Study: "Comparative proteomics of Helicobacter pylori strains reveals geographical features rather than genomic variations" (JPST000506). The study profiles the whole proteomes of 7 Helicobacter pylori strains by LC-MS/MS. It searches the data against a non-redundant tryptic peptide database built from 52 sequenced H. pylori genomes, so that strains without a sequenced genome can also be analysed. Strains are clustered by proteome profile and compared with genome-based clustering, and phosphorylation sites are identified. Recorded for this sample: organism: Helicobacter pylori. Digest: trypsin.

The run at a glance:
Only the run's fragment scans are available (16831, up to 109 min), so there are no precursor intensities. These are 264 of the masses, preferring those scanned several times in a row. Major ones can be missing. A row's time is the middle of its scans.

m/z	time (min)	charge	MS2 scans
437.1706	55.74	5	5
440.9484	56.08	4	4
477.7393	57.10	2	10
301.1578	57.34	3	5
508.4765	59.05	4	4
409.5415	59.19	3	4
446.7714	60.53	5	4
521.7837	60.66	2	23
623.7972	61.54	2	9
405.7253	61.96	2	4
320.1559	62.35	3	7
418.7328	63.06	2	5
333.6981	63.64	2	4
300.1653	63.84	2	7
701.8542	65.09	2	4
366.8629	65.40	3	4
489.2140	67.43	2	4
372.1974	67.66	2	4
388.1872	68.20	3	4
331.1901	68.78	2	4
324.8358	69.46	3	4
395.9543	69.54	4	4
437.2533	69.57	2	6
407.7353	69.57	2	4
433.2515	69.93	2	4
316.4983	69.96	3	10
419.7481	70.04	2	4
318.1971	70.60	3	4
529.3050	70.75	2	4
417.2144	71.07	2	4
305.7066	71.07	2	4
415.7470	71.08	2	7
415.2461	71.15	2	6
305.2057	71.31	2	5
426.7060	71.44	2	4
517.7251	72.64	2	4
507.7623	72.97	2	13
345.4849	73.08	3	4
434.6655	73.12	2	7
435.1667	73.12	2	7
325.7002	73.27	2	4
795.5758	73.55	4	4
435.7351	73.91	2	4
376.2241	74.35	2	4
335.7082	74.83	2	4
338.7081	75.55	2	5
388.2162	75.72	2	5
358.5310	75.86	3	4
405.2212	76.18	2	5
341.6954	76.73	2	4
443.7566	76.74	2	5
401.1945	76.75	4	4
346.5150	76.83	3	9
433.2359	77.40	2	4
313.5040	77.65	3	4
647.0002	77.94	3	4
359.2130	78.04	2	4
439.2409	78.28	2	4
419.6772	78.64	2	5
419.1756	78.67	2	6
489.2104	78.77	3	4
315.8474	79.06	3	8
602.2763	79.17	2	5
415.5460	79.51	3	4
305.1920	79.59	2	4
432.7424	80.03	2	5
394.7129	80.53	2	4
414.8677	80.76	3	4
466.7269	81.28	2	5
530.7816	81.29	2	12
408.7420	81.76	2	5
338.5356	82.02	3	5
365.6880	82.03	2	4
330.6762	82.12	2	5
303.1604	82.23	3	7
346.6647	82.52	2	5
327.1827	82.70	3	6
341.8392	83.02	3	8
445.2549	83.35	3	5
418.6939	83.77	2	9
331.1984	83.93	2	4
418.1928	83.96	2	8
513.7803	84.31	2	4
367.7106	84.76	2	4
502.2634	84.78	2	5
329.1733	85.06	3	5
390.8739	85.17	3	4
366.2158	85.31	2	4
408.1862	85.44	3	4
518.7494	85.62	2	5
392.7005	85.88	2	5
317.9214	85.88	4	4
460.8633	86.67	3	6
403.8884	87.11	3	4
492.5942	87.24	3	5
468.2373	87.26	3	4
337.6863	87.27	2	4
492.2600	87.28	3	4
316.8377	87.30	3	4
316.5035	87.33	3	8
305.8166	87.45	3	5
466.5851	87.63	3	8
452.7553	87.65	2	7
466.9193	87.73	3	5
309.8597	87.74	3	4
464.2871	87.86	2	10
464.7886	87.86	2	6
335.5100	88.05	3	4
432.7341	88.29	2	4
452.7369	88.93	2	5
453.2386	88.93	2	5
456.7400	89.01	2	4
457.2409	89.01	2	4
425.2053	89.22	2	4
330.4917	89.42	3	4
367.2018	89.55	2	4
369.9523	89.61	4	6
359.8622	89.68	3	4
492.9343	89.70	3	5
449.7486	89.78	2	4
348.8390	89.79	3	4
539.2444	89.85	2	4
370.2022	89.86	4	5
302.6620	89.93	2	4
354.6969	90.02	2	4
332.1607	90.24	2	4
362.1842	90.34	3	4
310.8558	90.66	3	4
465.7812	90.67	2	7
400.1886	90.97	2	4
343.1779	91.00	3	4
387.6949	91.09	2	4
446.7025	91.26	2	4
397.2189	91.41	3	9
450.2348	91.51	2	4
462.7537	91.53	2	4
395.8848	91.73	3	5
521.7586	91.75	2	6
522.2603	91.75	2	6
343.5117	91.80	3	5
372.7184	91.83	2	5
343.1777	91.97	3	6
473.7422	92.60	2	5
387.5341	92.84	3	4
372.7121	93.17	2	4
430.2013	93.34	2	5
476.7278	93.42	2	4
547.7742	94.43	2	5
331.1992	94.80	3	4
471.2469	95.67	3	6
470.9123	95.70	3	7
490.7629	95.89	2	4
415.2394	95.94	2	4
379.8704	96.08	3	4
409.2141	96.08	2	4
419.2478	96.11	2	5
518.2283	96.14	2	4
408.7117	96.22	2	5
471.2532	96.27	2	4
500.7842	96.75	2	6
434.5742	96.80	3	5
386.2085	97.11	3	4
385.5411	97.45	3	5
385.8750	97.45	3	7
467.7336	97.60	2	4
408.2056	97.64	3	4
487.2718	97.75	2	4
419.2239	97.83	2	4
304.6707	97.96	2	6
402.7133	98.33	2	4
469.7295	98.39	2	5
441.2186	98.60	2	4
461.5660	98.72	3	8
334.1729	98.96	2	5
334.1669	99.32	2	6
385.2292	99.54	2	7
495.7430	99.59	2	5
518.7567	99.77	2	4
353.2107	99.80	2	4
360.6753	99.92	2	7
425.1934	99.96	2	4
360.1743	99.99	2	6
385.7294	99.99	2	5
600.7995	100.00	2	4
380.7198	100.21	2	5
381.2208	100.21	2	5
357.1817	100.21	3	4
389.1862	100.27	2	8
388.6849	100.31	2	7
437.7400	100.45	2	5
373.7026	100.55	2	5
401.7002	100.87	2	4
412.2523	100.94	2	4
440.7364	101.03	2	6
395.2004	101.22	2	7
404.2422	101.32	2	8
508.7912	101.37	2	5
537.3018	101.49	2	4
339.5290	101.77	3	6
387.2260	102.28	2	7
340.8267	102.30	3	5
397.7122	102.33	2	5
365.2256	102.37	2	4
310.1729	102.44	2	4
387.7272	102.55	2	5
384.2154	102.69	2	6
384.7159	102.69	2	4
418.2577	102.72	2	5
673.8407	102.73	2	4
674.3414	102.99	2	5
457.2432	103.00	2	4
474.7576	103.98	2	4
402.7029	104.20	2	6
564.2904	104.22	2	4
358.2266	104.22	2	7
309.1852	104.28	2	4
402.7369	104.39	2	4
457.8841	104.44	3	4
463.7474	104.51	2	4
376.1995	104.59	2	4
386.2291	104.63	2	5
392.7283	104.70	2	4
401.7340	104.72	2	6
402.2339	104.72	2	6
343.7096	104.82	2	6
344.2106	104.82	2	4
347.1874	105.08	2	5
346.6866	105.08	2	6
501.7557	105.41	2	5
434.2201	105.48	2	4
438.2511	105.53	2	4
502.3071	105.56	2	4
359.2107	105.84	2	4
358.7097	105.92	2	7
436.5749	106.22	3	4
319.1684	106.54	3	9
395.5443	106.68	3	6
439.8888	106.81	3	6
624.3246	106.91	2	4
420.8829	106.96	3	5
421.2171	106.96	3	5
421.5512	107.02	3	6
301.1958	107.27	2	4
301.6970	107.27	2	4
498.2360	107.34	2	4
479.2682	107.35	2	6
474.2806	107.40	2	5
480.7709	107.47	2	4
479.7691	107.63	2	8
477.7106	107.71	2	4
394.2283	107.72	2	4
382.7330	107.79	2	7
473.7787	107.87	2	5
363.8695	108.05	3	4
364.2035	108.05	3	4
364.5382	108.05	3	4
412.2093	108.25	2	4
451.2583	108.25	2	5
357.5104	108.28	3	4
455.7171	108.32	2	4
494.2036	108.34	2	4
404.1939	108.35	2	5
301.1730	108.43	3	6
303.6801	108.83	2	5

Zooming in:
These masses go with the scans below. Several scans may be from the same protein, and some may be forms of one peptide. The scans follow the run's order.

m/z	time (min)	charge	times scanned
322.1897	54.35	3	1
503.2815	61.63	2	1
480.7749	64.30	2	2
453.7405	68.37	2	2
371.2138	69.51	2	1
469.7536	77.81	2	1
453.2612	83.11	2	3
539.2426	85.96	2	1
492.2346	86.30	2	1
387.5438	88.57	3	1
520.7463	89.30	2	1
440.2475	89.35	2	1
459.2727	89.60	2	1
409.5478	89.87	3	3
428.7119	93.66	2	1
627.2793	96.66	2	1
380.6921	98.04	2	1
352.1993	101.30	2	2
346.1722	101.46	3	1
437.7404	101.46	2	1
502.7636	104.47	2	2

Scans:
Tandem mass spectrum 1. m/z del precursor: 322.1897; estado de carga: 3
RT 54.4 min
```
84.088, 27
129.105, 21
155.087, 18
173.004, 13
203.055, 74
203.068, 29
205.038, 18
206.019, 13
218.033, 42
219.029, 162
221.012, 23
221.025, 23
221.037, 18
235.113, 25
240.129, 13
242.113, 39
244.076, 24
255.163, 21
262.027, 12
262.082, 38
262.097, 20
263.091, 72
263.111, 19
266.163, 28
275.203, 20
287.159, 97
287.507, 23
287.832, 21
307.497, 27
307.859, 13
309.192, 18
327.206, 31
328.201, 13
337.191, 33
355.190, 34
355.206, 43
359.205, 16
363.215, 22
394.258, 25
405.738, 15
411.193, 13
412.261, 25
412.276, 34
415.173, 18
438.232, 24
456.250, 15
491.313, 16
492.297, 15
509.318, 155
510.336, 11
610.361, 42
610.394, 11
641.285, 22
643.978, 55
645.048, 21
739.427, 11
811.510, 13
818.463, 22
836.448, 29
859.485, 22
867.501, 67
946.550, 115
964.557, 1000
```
Leading candidate: PGSITPHKK - confident, 99%
Protein: Elongation factor Tu (tuf, P56003)
Ion assignments: 242.113 is b3 | 255.163 is y4 2+ | 275.203 is y2 | 337.191 is b4-H2O | 394.258 is y3-H2O | 405.738 is y7 2+ | 412.261 is y3 | 438.232 is b5-H2O | 456.250 is b5 | 492.297 is y4-NH3 | 509.318 is y4 | 610.361 is y5 | 818.463 is b8 | 867.501 is y8 | 964.557 is precursor

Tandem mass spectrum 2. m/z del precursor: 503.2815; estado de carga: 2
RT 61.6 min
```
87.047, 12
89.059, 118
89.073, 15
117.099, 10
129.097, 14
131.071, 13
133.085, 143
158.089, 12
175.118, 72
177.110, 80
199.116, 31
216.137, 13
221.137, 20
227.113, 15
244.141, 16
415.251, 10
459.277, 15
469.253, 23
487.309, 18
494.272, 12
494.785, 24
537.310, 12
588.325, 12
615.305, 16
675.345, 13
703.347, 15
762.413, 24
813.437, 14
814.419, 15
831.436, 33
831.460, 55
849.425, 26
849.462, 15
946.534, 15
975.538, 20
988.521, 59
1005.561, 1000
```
Leading candidate: RSPQFSKR - probable, 90%
Protein: Small ribosomal subunit protein uS9 (rpsI, P66637)
Ion assignments: 158.089 is y1-NH3 | 175.118 is y1 | 227.113 is b2-NH3 | 244.141 is b2 | 469.253 is b4 | 494.272 is precursor-H2O 2+ | 537.310 is y4 | 703.347 is b6 | 762.413 is y6 | 813.437 is b7-H2O | 814.419 is b7-NH3 | 831.436 is b7 | 849.462 is y7

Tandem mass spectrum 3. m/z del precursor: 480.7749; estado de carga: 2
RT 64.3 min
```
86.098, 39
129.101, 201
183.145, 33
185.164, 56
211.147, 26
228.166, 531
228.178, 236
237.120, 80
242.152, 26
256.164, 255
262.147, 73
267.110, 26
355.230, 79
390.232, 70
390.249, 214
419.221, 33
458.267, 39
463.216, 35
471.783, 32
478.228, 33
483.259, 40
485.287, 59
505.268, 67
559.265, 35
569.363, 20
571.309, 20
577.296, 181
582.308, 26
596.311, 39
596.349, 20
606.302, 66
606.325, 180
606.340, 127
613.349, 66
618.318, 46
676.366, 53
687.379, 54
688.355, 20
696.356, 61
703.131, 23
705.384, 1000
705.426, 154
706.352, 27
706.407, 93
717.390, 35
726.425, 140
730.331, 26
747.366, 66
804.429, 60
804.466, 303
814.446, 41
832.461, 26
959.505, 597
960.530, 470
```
Leading candidate: (cam)-VVVTDSRK - likely, 75%
Protein: Small ribosomal subunit protein bS16 (rpsP, P56023), if the peptide is right
Ion assignments: 129.101 is a1 | 228.166 is a2 | 256.164 is b2 | 355.230 is b3 | 390.249 is y3 | 505.268 is y4 | 571.309 is b5 | 606.325 is y5 | 687.379 is y6-H2O | 688.355 is y6-NH3 | 705.384 is y6 | 804.466 is y7 | 814.446 is b7

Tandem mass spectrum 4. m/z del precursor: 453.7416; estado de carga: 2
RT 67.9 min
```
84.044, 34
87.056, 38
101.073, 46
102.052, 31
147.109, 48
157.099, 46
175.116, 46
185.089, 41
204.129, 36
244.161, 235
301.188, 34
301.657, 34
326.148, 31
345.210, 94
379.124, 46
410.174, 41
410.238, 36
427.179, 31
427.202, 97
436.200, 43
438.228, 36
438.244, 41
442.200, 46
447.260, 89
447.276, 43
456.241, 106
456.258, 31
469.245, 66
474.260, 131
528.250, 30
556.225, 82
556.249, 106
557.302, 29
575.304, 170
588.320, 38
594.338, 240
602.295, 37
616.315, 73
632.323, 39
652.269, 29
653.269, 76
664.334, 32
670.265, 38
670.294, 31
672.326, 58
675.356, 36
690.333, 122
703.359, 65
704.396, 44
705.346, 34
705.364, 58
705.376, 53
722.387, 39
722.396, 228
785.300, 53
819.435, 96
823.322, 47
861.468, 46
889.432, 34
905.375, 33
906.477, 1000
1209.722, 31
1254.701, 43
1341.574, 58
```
Leading candidate: SPQFSK(cam)R - likely, 75%
Protein: Small ribosomal subunit protein uS9 (rpsI, P66637), if the peptide is right
Ion assignments: 84.044 is immonium Q-NH3 | 175.116 is y1 | 185.089 is b2 | 442.200 is b4-H2O | 447.260 is y3 | 705.364 is y5-NH3 | 722.387 is y5 | 819.435 is y6

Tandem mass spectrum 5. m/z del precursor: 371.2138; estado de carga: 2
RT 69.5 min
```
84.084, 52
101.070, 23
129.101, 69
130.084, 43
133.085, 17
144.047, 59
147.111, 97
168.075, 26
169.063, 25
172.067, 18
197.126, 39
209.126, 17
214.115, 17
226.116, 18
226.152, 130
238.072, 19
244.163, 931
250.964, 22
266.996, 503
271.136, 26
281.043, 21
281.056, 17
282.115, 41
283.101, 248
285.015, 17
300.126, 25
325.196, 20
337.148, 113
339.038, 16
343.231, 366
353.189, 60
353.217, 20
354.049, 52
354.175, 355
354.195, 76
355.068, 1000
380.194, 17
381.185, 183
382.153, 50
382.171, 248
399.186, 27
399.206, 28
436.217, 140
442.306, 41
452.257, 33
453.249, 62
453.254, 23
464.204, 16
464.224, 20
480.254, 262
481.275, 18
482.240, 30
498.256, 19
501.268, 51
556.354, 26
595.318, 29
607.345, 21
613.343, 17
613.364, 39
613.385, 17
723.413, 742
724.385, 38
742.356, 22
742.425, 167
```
Leading candidate: QGNVVPK - confident, 99%
Protein: Glutathione hydrolase proenzyme (Q9F5N9)
Ion assignments: 101.070 is a1 | 129.101 is y1-H2O | 130.084 is y1-NH3 | 147.111 is y1 | 168.075 is b2-H2O | 169.063 is b2-NH3 | 226.152 is y2-H2O | 244.163 is y2 | 282.115 is b3-H2O | 283.101 is b3-NH3 | 300.126 is b3 | 343.231 is y3 | 381.185 is b4-H2O | 382.171 is b4-NH3 | 399.206 is b4 | 442.306 is y4 | 480.254 is b5-H2O | 556.354 is y5 | 595.318 is b6 | 613.364 is y6

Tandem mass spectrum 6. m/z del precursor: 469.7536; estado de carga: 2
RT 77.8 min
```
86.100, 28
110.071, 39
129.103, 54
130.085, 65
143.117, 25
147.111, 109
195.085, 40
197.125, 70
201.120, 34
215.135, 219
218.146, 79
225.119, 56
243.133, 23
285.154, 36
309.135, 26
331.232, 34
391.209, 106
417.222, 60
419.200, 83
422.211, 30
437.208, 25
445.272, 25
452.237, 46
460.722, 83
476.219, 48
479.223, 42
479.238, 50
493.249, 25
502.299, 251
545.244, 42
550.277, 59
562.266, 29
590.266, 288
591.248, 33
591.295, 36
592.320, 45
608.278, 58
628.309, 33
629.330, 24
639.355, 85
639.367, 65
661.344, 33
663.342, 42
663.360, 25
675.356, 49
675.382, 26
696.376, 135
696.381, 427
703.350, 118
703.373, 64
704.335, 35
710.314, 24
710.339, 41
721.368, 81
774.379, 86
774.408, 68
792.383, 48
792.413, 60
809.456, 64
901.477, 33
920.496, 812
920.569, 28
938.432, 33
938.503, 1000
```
Leading candidate: ELGHGNLAK - confident, 99%
Protein: Polyribonucleotide nucleotidyltransferase (pnp, A0A238GWM1)
Ion assignments: 110.071 is immonium H | 129.103 is y1-H2O | 130.085 is y1-NH3 | 147.111 is y1 | 195.085 is int(GH) | 201.120 is y2-NH3 | 215.135 is a2 | 218.146 is y2 | 225.119 is b2-H2O | 243.133 is b2 | 285.154 is int(GNL) | 331.232 is y3 | 419.200 is b4-H2O | 422.211 is int(HGNL) | 437.208 is b4 | 445.272 is y4 | 476.219 is b5-H2O | 502.299 is y5 | 590.266 is b6-H2O | 591.248 is b6-NH3 | 608.278 is b6 | 639.355 is y6 | 696.381 is y7 | 703.350 is b7-H2O | 704.335 is b7-NH3 | 721.368 is b7 | 774.379 is b8-H2O | 792.413 is b8 | 809.456 is y8 | 938.503 is precursor

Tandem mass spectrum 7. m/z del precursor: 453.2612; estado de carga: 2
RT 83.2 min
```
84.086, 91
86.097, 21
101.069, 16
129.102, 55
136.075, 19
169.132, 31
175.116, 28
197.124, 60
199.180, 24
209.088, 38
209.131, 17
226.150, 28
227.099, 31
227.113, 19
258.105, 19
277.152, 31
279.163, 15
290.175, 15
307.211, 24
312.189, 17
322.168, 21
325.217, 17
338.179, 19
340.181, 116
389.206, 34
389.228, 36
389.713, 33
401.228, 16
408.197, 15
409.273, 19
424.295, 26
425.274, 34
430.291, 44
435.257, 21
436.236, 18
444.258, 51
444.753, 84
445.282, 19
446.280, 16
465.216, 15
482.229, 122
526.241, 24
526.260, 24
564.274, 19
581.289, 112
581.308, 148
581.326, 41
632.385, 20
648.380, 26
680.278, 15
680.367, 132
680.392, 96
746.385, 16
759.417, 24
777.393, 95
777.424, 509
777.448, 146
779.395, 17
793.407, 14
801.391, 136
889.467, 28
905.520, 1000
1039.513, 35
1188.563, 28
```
Leading candidate: KPVVGSYR - confident, 99%
Protein: Glutathione hydrolase proenzyme (Q9F5N9)
Ion assignments: 136.075 is immonium Y | 175.116 is y1 | 209.131 is b2-NH3 | 226.150 is b2 | 307.211 is b3-H2O | 325.217 is b3 | 338.179 is y2 | 389.206 is y7 2+ | 424.295 is b4 | 444.258 is precursor-H2O 2+ | 444.753 is precursor-NH3 2+ | 465.216 is y4-NH3 | 482.229 is y4 | 564.274 is y5-NH3 | 581.308 is y5 | 680.367 is y6 | 759.417 is y7-H2O | 777.424 is y7

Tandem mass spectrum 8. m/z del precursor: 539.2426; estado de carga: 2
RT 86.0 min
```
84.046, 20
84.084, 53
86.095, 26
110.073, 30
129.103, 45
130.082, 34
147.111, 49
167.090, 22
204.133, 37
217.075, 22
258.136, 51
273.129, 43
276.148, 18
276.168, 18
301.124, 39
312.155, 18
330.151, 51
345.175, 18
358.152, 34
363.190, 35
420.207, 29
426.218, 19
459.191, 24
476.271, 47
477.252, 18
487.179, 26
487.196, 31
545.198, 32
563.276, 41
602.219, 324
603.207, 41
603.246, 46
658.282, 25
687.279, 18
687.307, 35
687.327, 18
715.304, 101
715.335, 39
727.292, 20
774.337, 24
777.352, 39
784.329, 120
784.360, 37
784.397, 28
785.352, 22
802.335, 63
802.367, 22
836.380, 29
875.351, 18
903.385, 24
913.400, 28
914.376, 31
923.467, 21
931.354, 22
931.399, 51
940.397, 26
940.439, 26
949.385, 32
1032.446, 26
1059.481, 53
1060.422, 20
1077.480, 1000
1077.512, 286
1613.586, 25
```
Leading candidate: HYE(cam)DLSEK - possible, 50%; (cam)-HYEDLSEK - unlikely, 20%; HYED(cam)LSEK - unlikely, 5%
Protein: M3 family oligoendopeptidase (F7218_01730, A0A7K1NZH6), if the peptide is right
Ion assignments (top candidate): 86.095 is immonium L/I | 110.073 is immonium H | 129.103 is y1-H2O | 147.111 is y1 | 273.129 is a2 | 301.124 is b2 | 345.175 is y3-H2O | 358.152 is b5 2+ | 363.190 is y3 | 459.191 is a3 | 476.271 is y4 | 487.196 is b3 | 602.219 is b4 | 687.307 is a5 | 715.304 is b5 | 774.337 is a6 | 777.352 is y6 | 784.329 is b6-H2O | 802.335 is b6 | 940.439 is y7 | 1077.480 is precursor

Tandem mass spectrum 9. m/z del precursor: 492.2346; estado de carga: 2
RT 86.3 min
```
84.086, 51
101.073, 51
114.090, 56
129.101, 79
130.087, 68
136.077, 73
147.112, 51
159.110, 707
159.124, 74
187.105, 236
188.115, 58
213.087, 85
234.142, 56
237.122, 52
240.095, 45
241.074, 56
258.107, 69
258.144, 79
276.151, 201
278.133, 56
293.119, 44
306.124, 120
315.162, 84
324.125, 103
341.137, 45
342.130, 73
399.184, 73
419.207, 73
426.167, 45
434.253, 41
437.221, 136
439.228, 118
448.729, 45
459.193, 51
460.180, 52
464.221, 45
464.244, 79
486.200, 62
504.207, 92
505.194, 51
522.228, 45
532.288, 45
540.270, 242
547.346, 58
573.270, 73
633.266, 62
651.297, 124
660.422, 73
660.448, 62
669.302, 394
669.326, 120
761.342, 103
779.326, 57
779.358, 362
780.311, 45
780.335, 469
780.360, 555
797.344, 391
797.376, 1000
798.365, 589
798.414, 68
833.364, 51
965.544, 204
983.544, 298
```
Leading candidate: SVQETYEK - confident, 99%
Protein: Chemotaxis protein (BIZ48_07275, A0A1Q9JC32)
Ion assignments: 129.101 is y1-H2O | 130.087 is y1-NH3 | 136.077 is immonium Y | 147.112 is y1 | 159.110 is a2 | 187.105 is b2 | 240.095 is int(QE-H2O) | 258.107 is int(QE) | 258.144 is y2-H2O | 276.151 is y2 | 315.162 is b3 | 399.184 is y6 2+ | 439.228 is y3 | 448.729 is y7 2+ | 540.270 is y4 | 651.297 is y5-H2O | 669.302 is y5 | 779.358 is y6-H2O | 780.335 is y6-NH3 | 797.376 is y6

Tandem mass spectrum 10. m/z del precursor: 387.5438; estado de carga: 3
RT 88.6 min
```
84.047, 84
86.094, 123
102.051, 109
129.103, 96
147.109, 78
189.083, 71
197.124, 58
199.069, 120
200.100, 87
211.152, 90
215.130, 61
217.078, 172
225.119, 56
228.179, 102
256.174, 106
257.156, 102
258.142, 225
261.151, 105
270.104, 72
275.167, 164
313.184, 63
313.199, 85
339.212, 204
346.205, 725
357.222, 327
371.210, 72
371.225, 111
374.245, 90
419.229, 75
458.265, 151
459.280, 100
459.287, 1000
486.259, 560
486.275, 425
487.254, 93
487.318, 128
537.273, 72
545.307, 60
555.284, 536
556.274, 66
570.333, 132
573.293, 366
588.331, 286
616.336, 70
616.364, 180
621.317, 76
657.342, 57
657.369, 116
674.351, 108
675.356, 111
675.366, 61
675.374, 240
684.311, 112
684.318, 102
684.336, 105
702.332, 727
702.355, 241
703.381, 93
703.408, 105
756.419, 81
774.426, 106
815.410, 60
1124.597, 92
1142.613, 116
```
Leading candidate: RVTESELAQK - confident, 99%
Protein: CDP-diacylglycerol pyrophosphatase (cdh, A0ABD7CFA9)
Ion assignments: 86.094 is immonium L/I | 147.109 is y1 | 199.069 is int(ES-H2O) | 200.100 is int(AQ) | 217.078 is int(ES) | 228.179 is a2 | 256.174 is b2 | 257.156 is y2-H2O | 258.142 is y2-NH3 | 275.167 is y2 | 313.184 is int(LAQ) | 339.212 is b3-H2O | 346.205 is y3 | 357.222 is b3 | 458.265 is a4 | 459.287 is y4 | 486.259 is b4 | 555.284 is b5-H2O | 556.274 is b5-NH3 | 573.293 is b5 | 588.331 is y5 | 657.342 is y6-H2O | 675.366 is y6 | 684.336 is b6-H2O | 702.332 is b6 | 815.410 is b7

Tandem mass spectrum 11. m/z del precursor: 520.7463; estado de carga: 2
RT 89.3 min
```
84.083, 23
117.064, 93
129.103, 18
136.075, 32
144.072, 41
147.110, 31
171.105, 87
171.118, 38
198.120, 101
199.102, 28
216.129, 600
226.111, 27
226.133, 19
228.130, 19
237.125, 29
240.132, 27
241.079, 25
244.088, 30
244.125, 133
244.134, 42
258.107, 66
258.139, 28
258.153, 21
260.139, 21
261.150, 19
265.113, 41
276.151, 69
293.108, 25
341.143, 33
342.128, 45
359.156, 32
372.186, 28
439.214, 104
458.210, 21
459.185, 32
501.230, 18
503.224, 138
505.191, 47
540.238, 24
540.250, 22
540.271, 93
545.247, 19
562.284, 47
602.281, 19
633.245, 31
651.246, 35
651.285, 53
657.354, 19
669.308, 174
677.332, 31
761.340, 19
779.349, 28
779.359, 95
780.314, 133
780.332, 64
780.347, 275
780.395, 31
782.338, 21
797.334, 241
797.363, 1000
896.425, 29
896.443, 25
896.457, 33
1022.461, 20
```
Relative to scan 9, this peptide measures about 57.02 Da heavier. The peaks in common include scan 9's y1, y2, y4, y5 and y6. Shifted by that mass: scan 9's b2 to 244.125, b3 to 372.186.
Leading candidate: (cam)-SVQETYEK - likely, 75%
Protein: Chemotaxis protein (BIZ48_07275, A0A1Q9JC32), if the peptide is right
Ion assignments: 117.064 is a1 | 129.103 is y1-H2O | 136.075 is immonium Y | 147.110 is y1 | 244.125 is b2 | 258.107 is int(QE) | 276.151 is y2 | 341.143 is int(QET-H2O) | 359.156 is int(QET) | 372.186 is b3 | 439.214 is y3 | 501.230 is b4 | 540.271 is y4 | 602.281 is b5 | 669.308 is y5 | 779.359 is y6-H2O | 780.347 is y6-NH3 | 797.363 is y6 | 896.443 is y7

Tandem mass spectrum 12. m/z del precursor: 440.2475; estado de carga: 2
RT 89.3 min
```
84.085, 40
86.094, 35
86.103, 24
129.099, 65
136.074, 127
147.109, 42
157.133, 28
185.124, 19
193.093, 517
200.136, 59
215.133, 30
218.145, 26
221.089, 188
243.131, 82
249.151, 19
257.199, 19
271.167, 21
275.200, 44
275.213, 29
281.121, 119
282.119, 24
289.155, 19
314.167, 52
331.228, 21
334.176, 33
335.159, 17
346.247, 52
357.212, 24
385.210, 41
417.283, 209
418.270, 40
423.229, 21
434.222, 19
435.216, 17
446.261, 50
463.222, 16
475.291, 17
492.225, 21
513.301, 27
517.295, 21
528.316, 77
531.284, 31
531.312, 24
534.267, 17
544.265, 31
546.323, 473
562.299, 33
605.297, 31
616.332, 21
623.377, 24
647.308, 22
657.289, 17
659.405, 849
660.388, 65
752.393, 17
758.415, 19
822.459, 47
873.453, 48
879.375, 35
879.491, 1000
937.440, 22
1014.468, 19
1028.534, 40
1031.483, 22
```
Leading candidate: GYLEAAKK - confident, 99%
Protein: Chemotaxis protein (BIZ48_07275, A0A1Q9JC32)
Ion assignments: 86.094 is immonium L/I | 136.074 is immonium Y | 221.089 is b2 | 257.199 is y2-H2O | 275.213 is y2 | 334.176 is b3 | 346.247 is y3 | 385.210 is int(LEAA) | 417.283 is y4 | 463.222 is b4 | 528.316 is y5-H2O | 546.323 is y5 | 605.297 is b6 | 659.405 is y6 | 822.459 is y7 | 879.491 is precursor

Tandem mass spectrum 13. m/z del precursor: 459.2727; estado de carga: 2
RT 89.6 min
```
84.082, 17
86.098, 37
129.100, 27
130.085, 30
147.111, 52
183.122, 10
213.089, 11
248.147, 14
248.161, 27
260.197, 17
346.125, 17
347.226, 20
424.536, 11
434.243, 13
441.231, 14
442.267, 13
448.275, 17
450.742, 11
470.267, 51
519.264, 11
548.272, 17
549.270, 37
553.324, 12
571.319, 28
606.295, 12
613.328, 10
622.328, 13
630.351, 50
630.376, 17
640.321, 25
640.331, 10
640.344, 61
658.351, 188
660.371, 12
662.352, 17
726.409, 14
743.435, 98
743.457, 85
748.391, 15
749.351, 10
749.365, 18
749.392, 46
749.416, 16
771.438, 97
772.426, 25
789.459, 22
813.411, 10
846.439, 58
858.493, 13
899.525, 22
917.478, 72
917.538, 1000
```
Leading candidate: RALETSIK - confident, 98%
Protein: Polyribonucleotide nucleotidyltransferase (pnp, A0A238GWM1)
Ion assignments: 86.098 is immonium L/I | 130.085 is y1-NH3 | 147.111 is y1 | 260.197 is y2 | 347.226 is y3 | 448.275 is y4 | 470.267 is b4 | 571.319 is b5 | 630.351 is a6 | 640.344 is b6-H2O | 658.351 is b6 | 743.435 is y7-H2O | 771.438 is b7 | 917.538 is precursor

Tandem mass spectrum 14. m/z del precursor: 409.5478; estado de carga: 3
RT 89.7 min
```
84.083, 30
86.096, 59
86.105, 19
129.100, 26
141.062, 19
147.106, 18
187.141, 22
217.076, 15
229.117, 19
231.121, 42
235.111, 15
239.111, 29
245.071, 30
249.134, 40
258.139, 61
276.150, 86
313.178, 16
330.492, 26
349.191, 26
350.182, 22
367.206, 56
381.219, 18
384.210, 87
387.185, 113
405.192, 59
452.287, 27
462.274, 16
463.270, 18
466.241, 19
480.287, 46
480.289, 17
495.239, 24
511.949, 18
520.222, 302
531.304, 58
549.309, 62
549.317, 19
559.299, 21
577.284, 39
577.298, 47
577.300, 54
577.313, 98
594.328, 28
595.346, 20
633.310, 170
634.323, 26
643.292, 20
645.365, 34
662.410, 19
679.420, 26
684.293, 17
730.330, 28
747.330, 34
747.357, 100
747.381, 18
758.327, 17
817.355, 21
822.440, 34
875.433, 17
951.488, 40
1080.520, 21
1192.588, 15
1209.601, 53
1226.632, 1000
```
Leading candidate: KHTLNLDEEK - confident, 99%
Protein: M3 family oligoendopeptidase (F7218_01730, A0A7K1NZH6)
Ion assignments: 86.096 is immonium L/I | 129.100 is y1-H2O | 249.134 is b2-NH3 | 258.139 is y2-H2O | 276.150 is y2 | 349.191 is b3-H2O | 350.182 is b3-NH3 | 367.206 is b3 | 387.185 is y3-H2O | 405.192 is y3 | 462.274 is b4-H2O | 463.270 is b4-NH3 | 480.289 is b4 | 520.222 is y4 | 577.313 is b5-NH3 | 594.328 is b5 | 633.310 is y5 | 730.330 is y6-NH3 | 747.357 is y6 | 822.440 is b7 | 951.488 is b8 | 1080.520 is b9 | 1226.632 is precursor

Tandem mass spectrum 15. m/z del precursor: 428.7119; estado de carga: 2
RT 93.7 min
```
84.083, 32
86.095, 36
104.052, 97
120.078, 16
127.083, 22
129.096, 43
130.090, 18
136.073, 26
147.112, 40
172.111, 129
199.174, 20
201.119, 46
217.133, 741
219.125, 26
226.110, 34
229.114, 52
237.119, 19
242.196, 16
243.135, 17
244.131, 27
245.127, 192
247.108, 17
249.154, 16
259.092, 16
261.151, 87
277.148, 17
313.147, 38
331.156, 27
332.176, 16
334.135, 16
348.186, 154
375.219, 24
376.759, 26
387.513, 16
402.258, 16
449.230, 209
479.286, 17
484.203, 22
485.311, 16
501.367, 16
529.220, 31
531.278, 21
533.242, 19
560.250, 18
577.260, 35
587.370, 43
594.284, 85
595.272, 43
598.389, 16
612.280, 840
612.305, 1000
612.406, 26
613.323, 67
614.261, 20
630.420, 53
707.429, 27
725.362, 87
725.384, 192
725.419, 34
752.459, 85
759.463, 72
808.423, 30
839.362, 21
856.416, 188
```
Leading candidate: MIYTSNK - confident, 99%
Protein: Cytochrome C biogenesis protein (F7218_06870, A0A7K1P1I0)
Ion assignments: 86.095 is immonium L/I | 104.052 is immonium M | 136.073 is immonium Y | 147.112 is y1 | 217.133 is a2 | 244.131 is y2-NH3 | 245.127 is b2 | 261.151 is y2 | 331.156 is y3-NH3 | 348.186 is y3 | 449.230 is y4 | 594.284 is y5-H2O | 595.272 is y5-NH3 | 612.305 is y5 | 725.384 is y6 | 856.416 is precursor

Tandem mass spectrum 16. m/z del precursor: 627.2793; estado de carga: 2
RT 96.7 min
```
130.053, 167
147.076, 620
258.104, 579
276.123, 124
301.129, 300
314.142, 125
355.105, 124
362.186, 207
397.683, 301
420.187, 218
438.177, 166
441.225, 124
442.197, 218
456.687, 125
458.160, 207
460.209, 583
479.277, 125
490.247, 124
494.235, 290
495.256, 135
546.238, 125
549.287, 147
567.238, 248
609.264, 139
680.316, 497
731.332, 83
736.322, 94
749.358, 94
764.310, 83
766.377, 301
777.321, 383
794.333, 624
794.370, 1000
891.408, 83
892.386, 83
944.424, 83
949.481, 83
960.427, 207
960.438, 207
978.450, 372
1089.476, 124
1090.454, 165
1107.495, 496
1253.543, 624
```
Leading candidate: HYHELNPSEQ - confident, 99%
Protein: 1-acyl-sn-glycerol-3-phosphate acyltransferase (B0X41_07475, A0AB36KBR4)
Ion assignments: 130.053 is y1-NH3 | 147.076 is y1 | 258.104 is y2-H2O | 276.123 is y2 | 301.129 is b2 | 397.683 is b6 2+ | 420.187 is b3-H2O | 442.197 is y4-H2O | 460.209 is y4 | 567.238 is b4 | 680.316 is b5 | 777.321 is b6-NH3 | 794.370 is b6 | 891.408 is b7 | 960.438 is b8-H2O | 978.450 is b8 | 1089.476 is b9-H2O | 1090.454 is b9-NH3 | 1107.495 is b9

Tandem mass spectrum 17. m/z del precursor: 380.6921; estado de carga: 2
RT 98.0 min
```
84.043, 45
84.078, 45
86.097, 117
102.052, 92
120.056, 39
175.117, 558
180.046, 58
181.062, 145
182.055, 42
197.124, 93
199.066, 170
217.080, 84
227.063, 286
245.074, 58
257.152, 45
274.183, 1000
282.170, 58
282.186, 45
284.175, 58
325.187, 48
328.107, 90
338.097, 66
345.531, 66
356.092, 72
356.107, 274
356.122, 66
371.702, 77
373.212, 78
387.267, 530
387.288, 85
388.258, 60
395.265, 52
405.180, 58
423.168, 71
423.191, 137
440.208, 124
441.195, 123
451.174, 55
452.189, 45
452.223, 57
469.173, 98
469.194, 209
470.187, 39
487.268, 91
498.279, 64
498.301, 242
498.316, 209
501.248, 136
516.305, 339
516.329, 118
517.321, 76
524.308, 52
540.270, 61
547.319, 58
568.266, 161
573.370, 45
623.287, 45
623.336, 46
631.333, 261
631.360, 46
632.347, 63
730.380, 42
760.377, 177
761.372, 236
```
Leading candidate: unidentified

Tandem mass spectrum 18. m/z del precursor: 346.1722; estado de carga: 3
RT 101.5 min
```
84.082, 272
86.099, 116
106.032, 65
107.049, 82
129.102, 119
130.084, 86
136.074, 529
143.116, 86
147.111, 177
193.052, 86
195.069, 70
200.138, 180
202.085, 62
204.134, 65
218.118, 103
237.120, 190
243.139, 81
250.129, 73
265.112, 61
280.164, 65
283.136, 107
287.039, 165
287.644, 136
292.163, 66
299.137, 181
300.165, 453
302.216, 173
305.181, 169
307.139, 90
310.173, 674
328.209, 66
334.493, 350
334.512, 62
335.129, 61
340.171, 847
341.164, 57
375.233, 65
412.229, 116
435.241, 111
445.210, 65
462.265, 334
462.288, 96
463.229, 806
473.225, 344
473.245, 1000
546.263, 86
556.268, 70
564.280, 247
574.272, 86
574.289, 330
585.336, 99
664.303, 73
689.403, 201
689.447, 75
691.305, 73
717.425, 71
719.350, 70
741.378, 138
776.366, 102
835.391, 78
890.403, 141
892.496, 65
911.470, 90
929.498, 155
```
Leading candidate: KGGGYTYYK - confident, 98%
Protein: Chemotaxis protein (BIZ48_07275, A0A1Q9JC32)
Ion assignments: 84.082 is immonium K-NH3 | 129.102 is y1-H2O | 130.084 is y1-NH3 | 136.074 is immonium Y | 147.111 is y1 | 237.120 is y3 2+ | 283.136 is b4-NH3 | 287.644 is y4 2+ | 292.163 is y2-H2O | 300.165 is b4 | 310.173 is y2 | 340.171 is precursor-H2O 3+ | 463.229 is b5 | 473.245 is y3 | 546.263 is b6-H2O | 556.268 is y4-H2O | 564.280 is b6 | 574.289 is y4 | 719.350 is y5-H2O | 776.366 is y6-H2O | 890.403 is b8

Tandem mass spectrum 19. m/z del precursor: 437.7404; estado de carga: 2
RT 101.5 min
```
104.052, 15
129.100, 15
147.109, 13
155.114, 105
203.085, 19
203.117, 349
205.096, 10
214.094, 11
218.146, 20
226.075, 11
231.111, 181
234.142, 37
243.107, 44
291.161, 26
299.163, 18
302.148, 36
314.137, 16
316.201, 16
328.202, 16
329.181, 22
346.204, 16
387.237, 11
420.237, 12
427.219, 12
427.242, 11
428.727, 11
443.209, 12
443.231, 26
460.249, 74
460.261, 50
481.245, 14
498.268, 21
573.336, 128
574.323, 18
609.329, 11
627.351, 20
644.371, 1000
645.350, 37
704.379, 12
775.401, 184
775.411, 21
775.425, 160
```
Leading candidate: VMAINQAK - confident, 99%
Protein: Dihydroorotase (EC547_04025, A0AB37V094)
Ion assignments: 104.052 is immonium M | 129.100 is y1-H2O | 147.109 is y1 | 203.085 is int(MA) | 203.117 is a2 | 218.146 is y2 | 231.111 is b2 | 243.107 is int(NQ) | 302.148 is b3 | 329.181 is y3-NH3 | 346.204 is y3 | 443.231 is y4-NH3 | 460.249 is y4 | 573.336 is y5 | 627.351 is y6-NH3 | 644.371 is y6 | 775.411 is y7

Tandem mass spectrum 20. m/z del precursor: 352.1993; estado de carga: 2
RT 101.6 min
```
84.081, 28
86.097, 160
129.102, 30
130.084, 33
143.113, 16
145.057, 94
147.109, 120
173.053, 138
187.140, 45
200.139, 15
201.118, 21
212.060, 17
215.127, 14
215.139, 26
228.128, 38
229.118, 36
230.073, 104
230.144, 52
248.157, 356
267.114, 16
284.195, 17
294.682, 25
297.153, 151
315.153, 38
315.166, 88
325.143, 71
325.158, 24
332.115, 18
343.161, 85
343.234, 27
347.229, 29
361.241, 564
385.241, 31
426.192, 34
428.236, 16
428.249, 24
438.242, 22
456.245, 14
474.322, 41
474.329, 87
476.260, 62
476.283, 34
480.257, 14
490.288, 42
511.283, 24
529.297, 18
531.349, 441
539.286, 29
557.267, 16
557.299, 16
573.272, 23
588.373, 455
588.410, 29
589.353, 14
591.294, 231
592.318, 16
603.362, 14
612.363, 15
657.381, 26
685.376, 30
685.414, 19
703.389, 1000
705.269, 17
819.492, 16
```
Leading candidate: N(deam)GGIITK - confident, 99%
Protein: Glutathione hydrolase proenzyme (Q9F5N9)
Ion assignments: 84.081 is immonium K-NH3 | 86.097 is immonium L/I | 129.102 is y1-H2O | 130.084 is y1-NH3 | 173.053 is b2 | 215.139 is int(IT) | 230.073 is b3 | 248.157 is y2 | 284.195 is int(GII) | 315.166 is a4 | 343.161 is b4 | 343.234 is y3-H2O | 361.241 is y3 | 385.241 is int(GIIT) | 428.249 is a5 | 438.242 is b5-H2O | 456.245 is b5 | 474.329 is y4 | 529.297 is a6 | 531.349 is y5 | 539.286 is b6-H2O | 557.299 is b6 | 588.373 is y6

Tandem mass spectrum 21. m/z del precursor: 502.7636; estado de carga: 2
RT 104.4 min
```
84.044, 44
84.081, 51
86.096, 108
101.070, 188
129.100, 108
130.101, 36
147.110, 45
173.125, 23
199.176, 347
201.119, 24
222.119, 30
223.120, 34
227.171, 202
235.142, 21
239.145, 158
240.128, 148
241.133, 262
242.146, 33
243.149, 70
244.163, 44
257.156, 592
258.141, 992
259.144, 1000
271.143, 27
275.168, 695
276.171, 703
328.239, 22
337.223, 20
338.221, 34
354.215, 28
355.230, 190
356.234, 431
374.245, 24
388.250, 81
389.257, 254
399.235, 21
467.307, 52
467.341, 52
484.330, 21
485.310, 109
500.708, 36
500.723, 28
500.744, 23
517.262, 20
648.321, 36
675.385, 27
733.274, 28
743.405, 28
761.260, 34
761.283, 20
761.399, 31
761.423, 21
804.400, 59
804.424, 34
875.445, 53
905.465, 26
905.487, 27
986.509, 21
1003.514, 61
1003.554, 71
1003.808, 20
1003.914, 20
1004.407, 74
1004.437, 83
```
Leading candidate: VTESELAQK - probable, 90%
Protein: CDP-diacylglycerol pyrophosphatase (cdh, A0ABD7CFA9)
Ion assignments: 84.044 is immonium E-H2O | 84.081 is immonium K-NH3 | 86.096 is immonium L/I | 101.070 is immonium Q | 147.110 is y1 | 173.125 is a2 | 258.141 is y2-NH3 | 275.168 is y2 | 804.400 is y7 | 905.465 is y8

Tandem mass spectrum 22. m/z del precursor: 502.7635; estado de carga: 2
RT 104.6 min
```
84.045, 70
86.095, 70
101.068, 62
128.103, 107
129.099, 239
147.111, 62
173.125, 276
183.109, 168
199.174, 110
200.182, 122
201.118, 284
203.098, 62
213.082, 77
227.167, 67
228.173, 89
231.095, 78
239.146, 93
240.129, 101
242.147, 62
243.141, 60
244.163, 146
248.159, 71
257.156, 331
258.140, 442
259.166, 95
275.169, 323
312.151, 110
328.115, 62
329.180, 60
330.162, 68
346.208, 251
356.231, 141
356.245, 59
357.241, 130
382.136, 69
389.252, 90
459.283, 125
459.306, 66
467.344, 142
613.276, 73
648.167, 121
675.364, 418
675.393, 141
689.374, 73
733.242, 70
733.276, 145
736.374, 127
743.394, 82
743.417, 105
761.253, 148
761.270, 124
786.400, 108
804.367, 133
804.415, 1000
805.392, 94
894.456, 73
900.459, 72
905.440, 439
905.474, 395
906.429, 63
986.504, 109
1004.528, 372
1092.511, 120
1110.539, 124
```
The same precursor as scan 21 and at about the same time. Recurring here: that scan's y1, y2, y7 and y8.
Leading candidate: VTESELAQK - confident, 99%
Protein: CDP-diacylglycerol pyrophosphatase (cdh, A0ABD7CFA9)
Ion assignments: 84.045 is immonium E-H2O | 86.095 is immonium L/I | 147.111 is y1 | 258.140 is y2-NH3 | 275.169 is y2 | 312.151 is b3-H2O | 329.180 is y3-NH3 | 330.162 is b3 | 346.208 is y3 | 675.364 is y6 | 786.400 is y7-H2O | 804.415 is y7 | 905.474 is y8 | 1004.528 is precursor

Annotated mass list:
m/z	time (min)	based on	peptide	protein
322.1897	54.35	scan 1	PGSITPHKK	tuf
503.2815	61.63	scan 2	RSPQFSKR	rpsI
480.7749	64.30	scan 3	(cam)-VVVTDSRK (uncertain)	rpsP, if the peptide is right
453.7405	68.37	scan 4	SPQFSK(cam)R (uncertain)	rpsI, if the peptide is right
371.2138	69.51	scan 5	QGNVVPK	Glutathione hydrolase proenzyme (Q9F5N9)
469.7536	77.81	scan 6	ELGHGNLAK	pnp
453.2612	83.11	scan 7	KPVVGSYR	Glutathione hydrolase proenzyme (Q9F5N9)
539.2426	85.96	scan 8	HYE(cam)DLSEK (only a guess)	M3 family oligoendopeptidase (A0A7K1NZH6), if the peptide is right
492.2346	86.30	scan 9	SVQETYEK	Chemotaxis protein (A0A1Q9JC32)
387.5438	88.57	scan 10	RVTESELAQK	cdh
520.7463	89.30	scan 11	(cam)-SVQETYEK (uncertain)	Chemotaxis protein (A0A1Q9JC32), if the peptide is right
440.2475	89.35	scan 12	GYLEAAKK	Chemotaxis protein (A0A1Q9JC32)
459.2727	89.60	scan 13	RALETSIK	pnp
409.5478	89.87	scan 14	KHTLNLDEEK	M3 family oligoendopeptidase (A0A7K1NZH6)
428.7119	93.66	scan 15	MIYTSNK	Cytochrome C biogenesis protein (A0A7K1P1I0)
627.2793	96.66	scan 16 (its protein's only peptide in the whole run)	HYHELNPSEQ	1-acyl-sn-glycerol-3-phosphate acyltransferase (A0AB36KBR4) (rests on one peptide)
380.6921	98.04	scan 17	no label	-
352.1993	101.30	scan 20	N(deam)GGIITK	Glutathione hydrolase proenzyme (Q9F5N9)
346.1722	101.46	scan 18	KGGGYTYYK	Chemotaxis protein (A0A1Q9JC32)
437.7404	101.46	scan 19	VMAINQAK	Dihydroorotase (A0AB37V094)
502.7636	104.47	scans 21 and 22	VTESELAQK	cdh

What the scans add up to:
- Scans 5, 7 and 20: 3 peptides of Glutathione hydrolase proenzyme (Q9F5N9). These scans cover residues 119-125, 247-253 and 265-272 of its 567 residues.
- Scans 6 and 13: 2 peptides of Polyribonucleotide nucleotidyltransferase (pnp, A0A238GWM1). These scans cover residues 401-417 of its 688 residues.
- Scans 9, 12 and 18: 3 peptides of Chemotaxis protein (BIZ48_07275, A0A1Q9JC32). These scans cover residues 140-155 and 485-492 of its 565 residues. Scan 11 may belong here too.
- Scans 10, 21 and 22: 2 peptides of CDP-diacylglycerol pyrophosphatase (cdh, A0ABD7CFA9). These scans cover residues 229-238 of its 299 residues.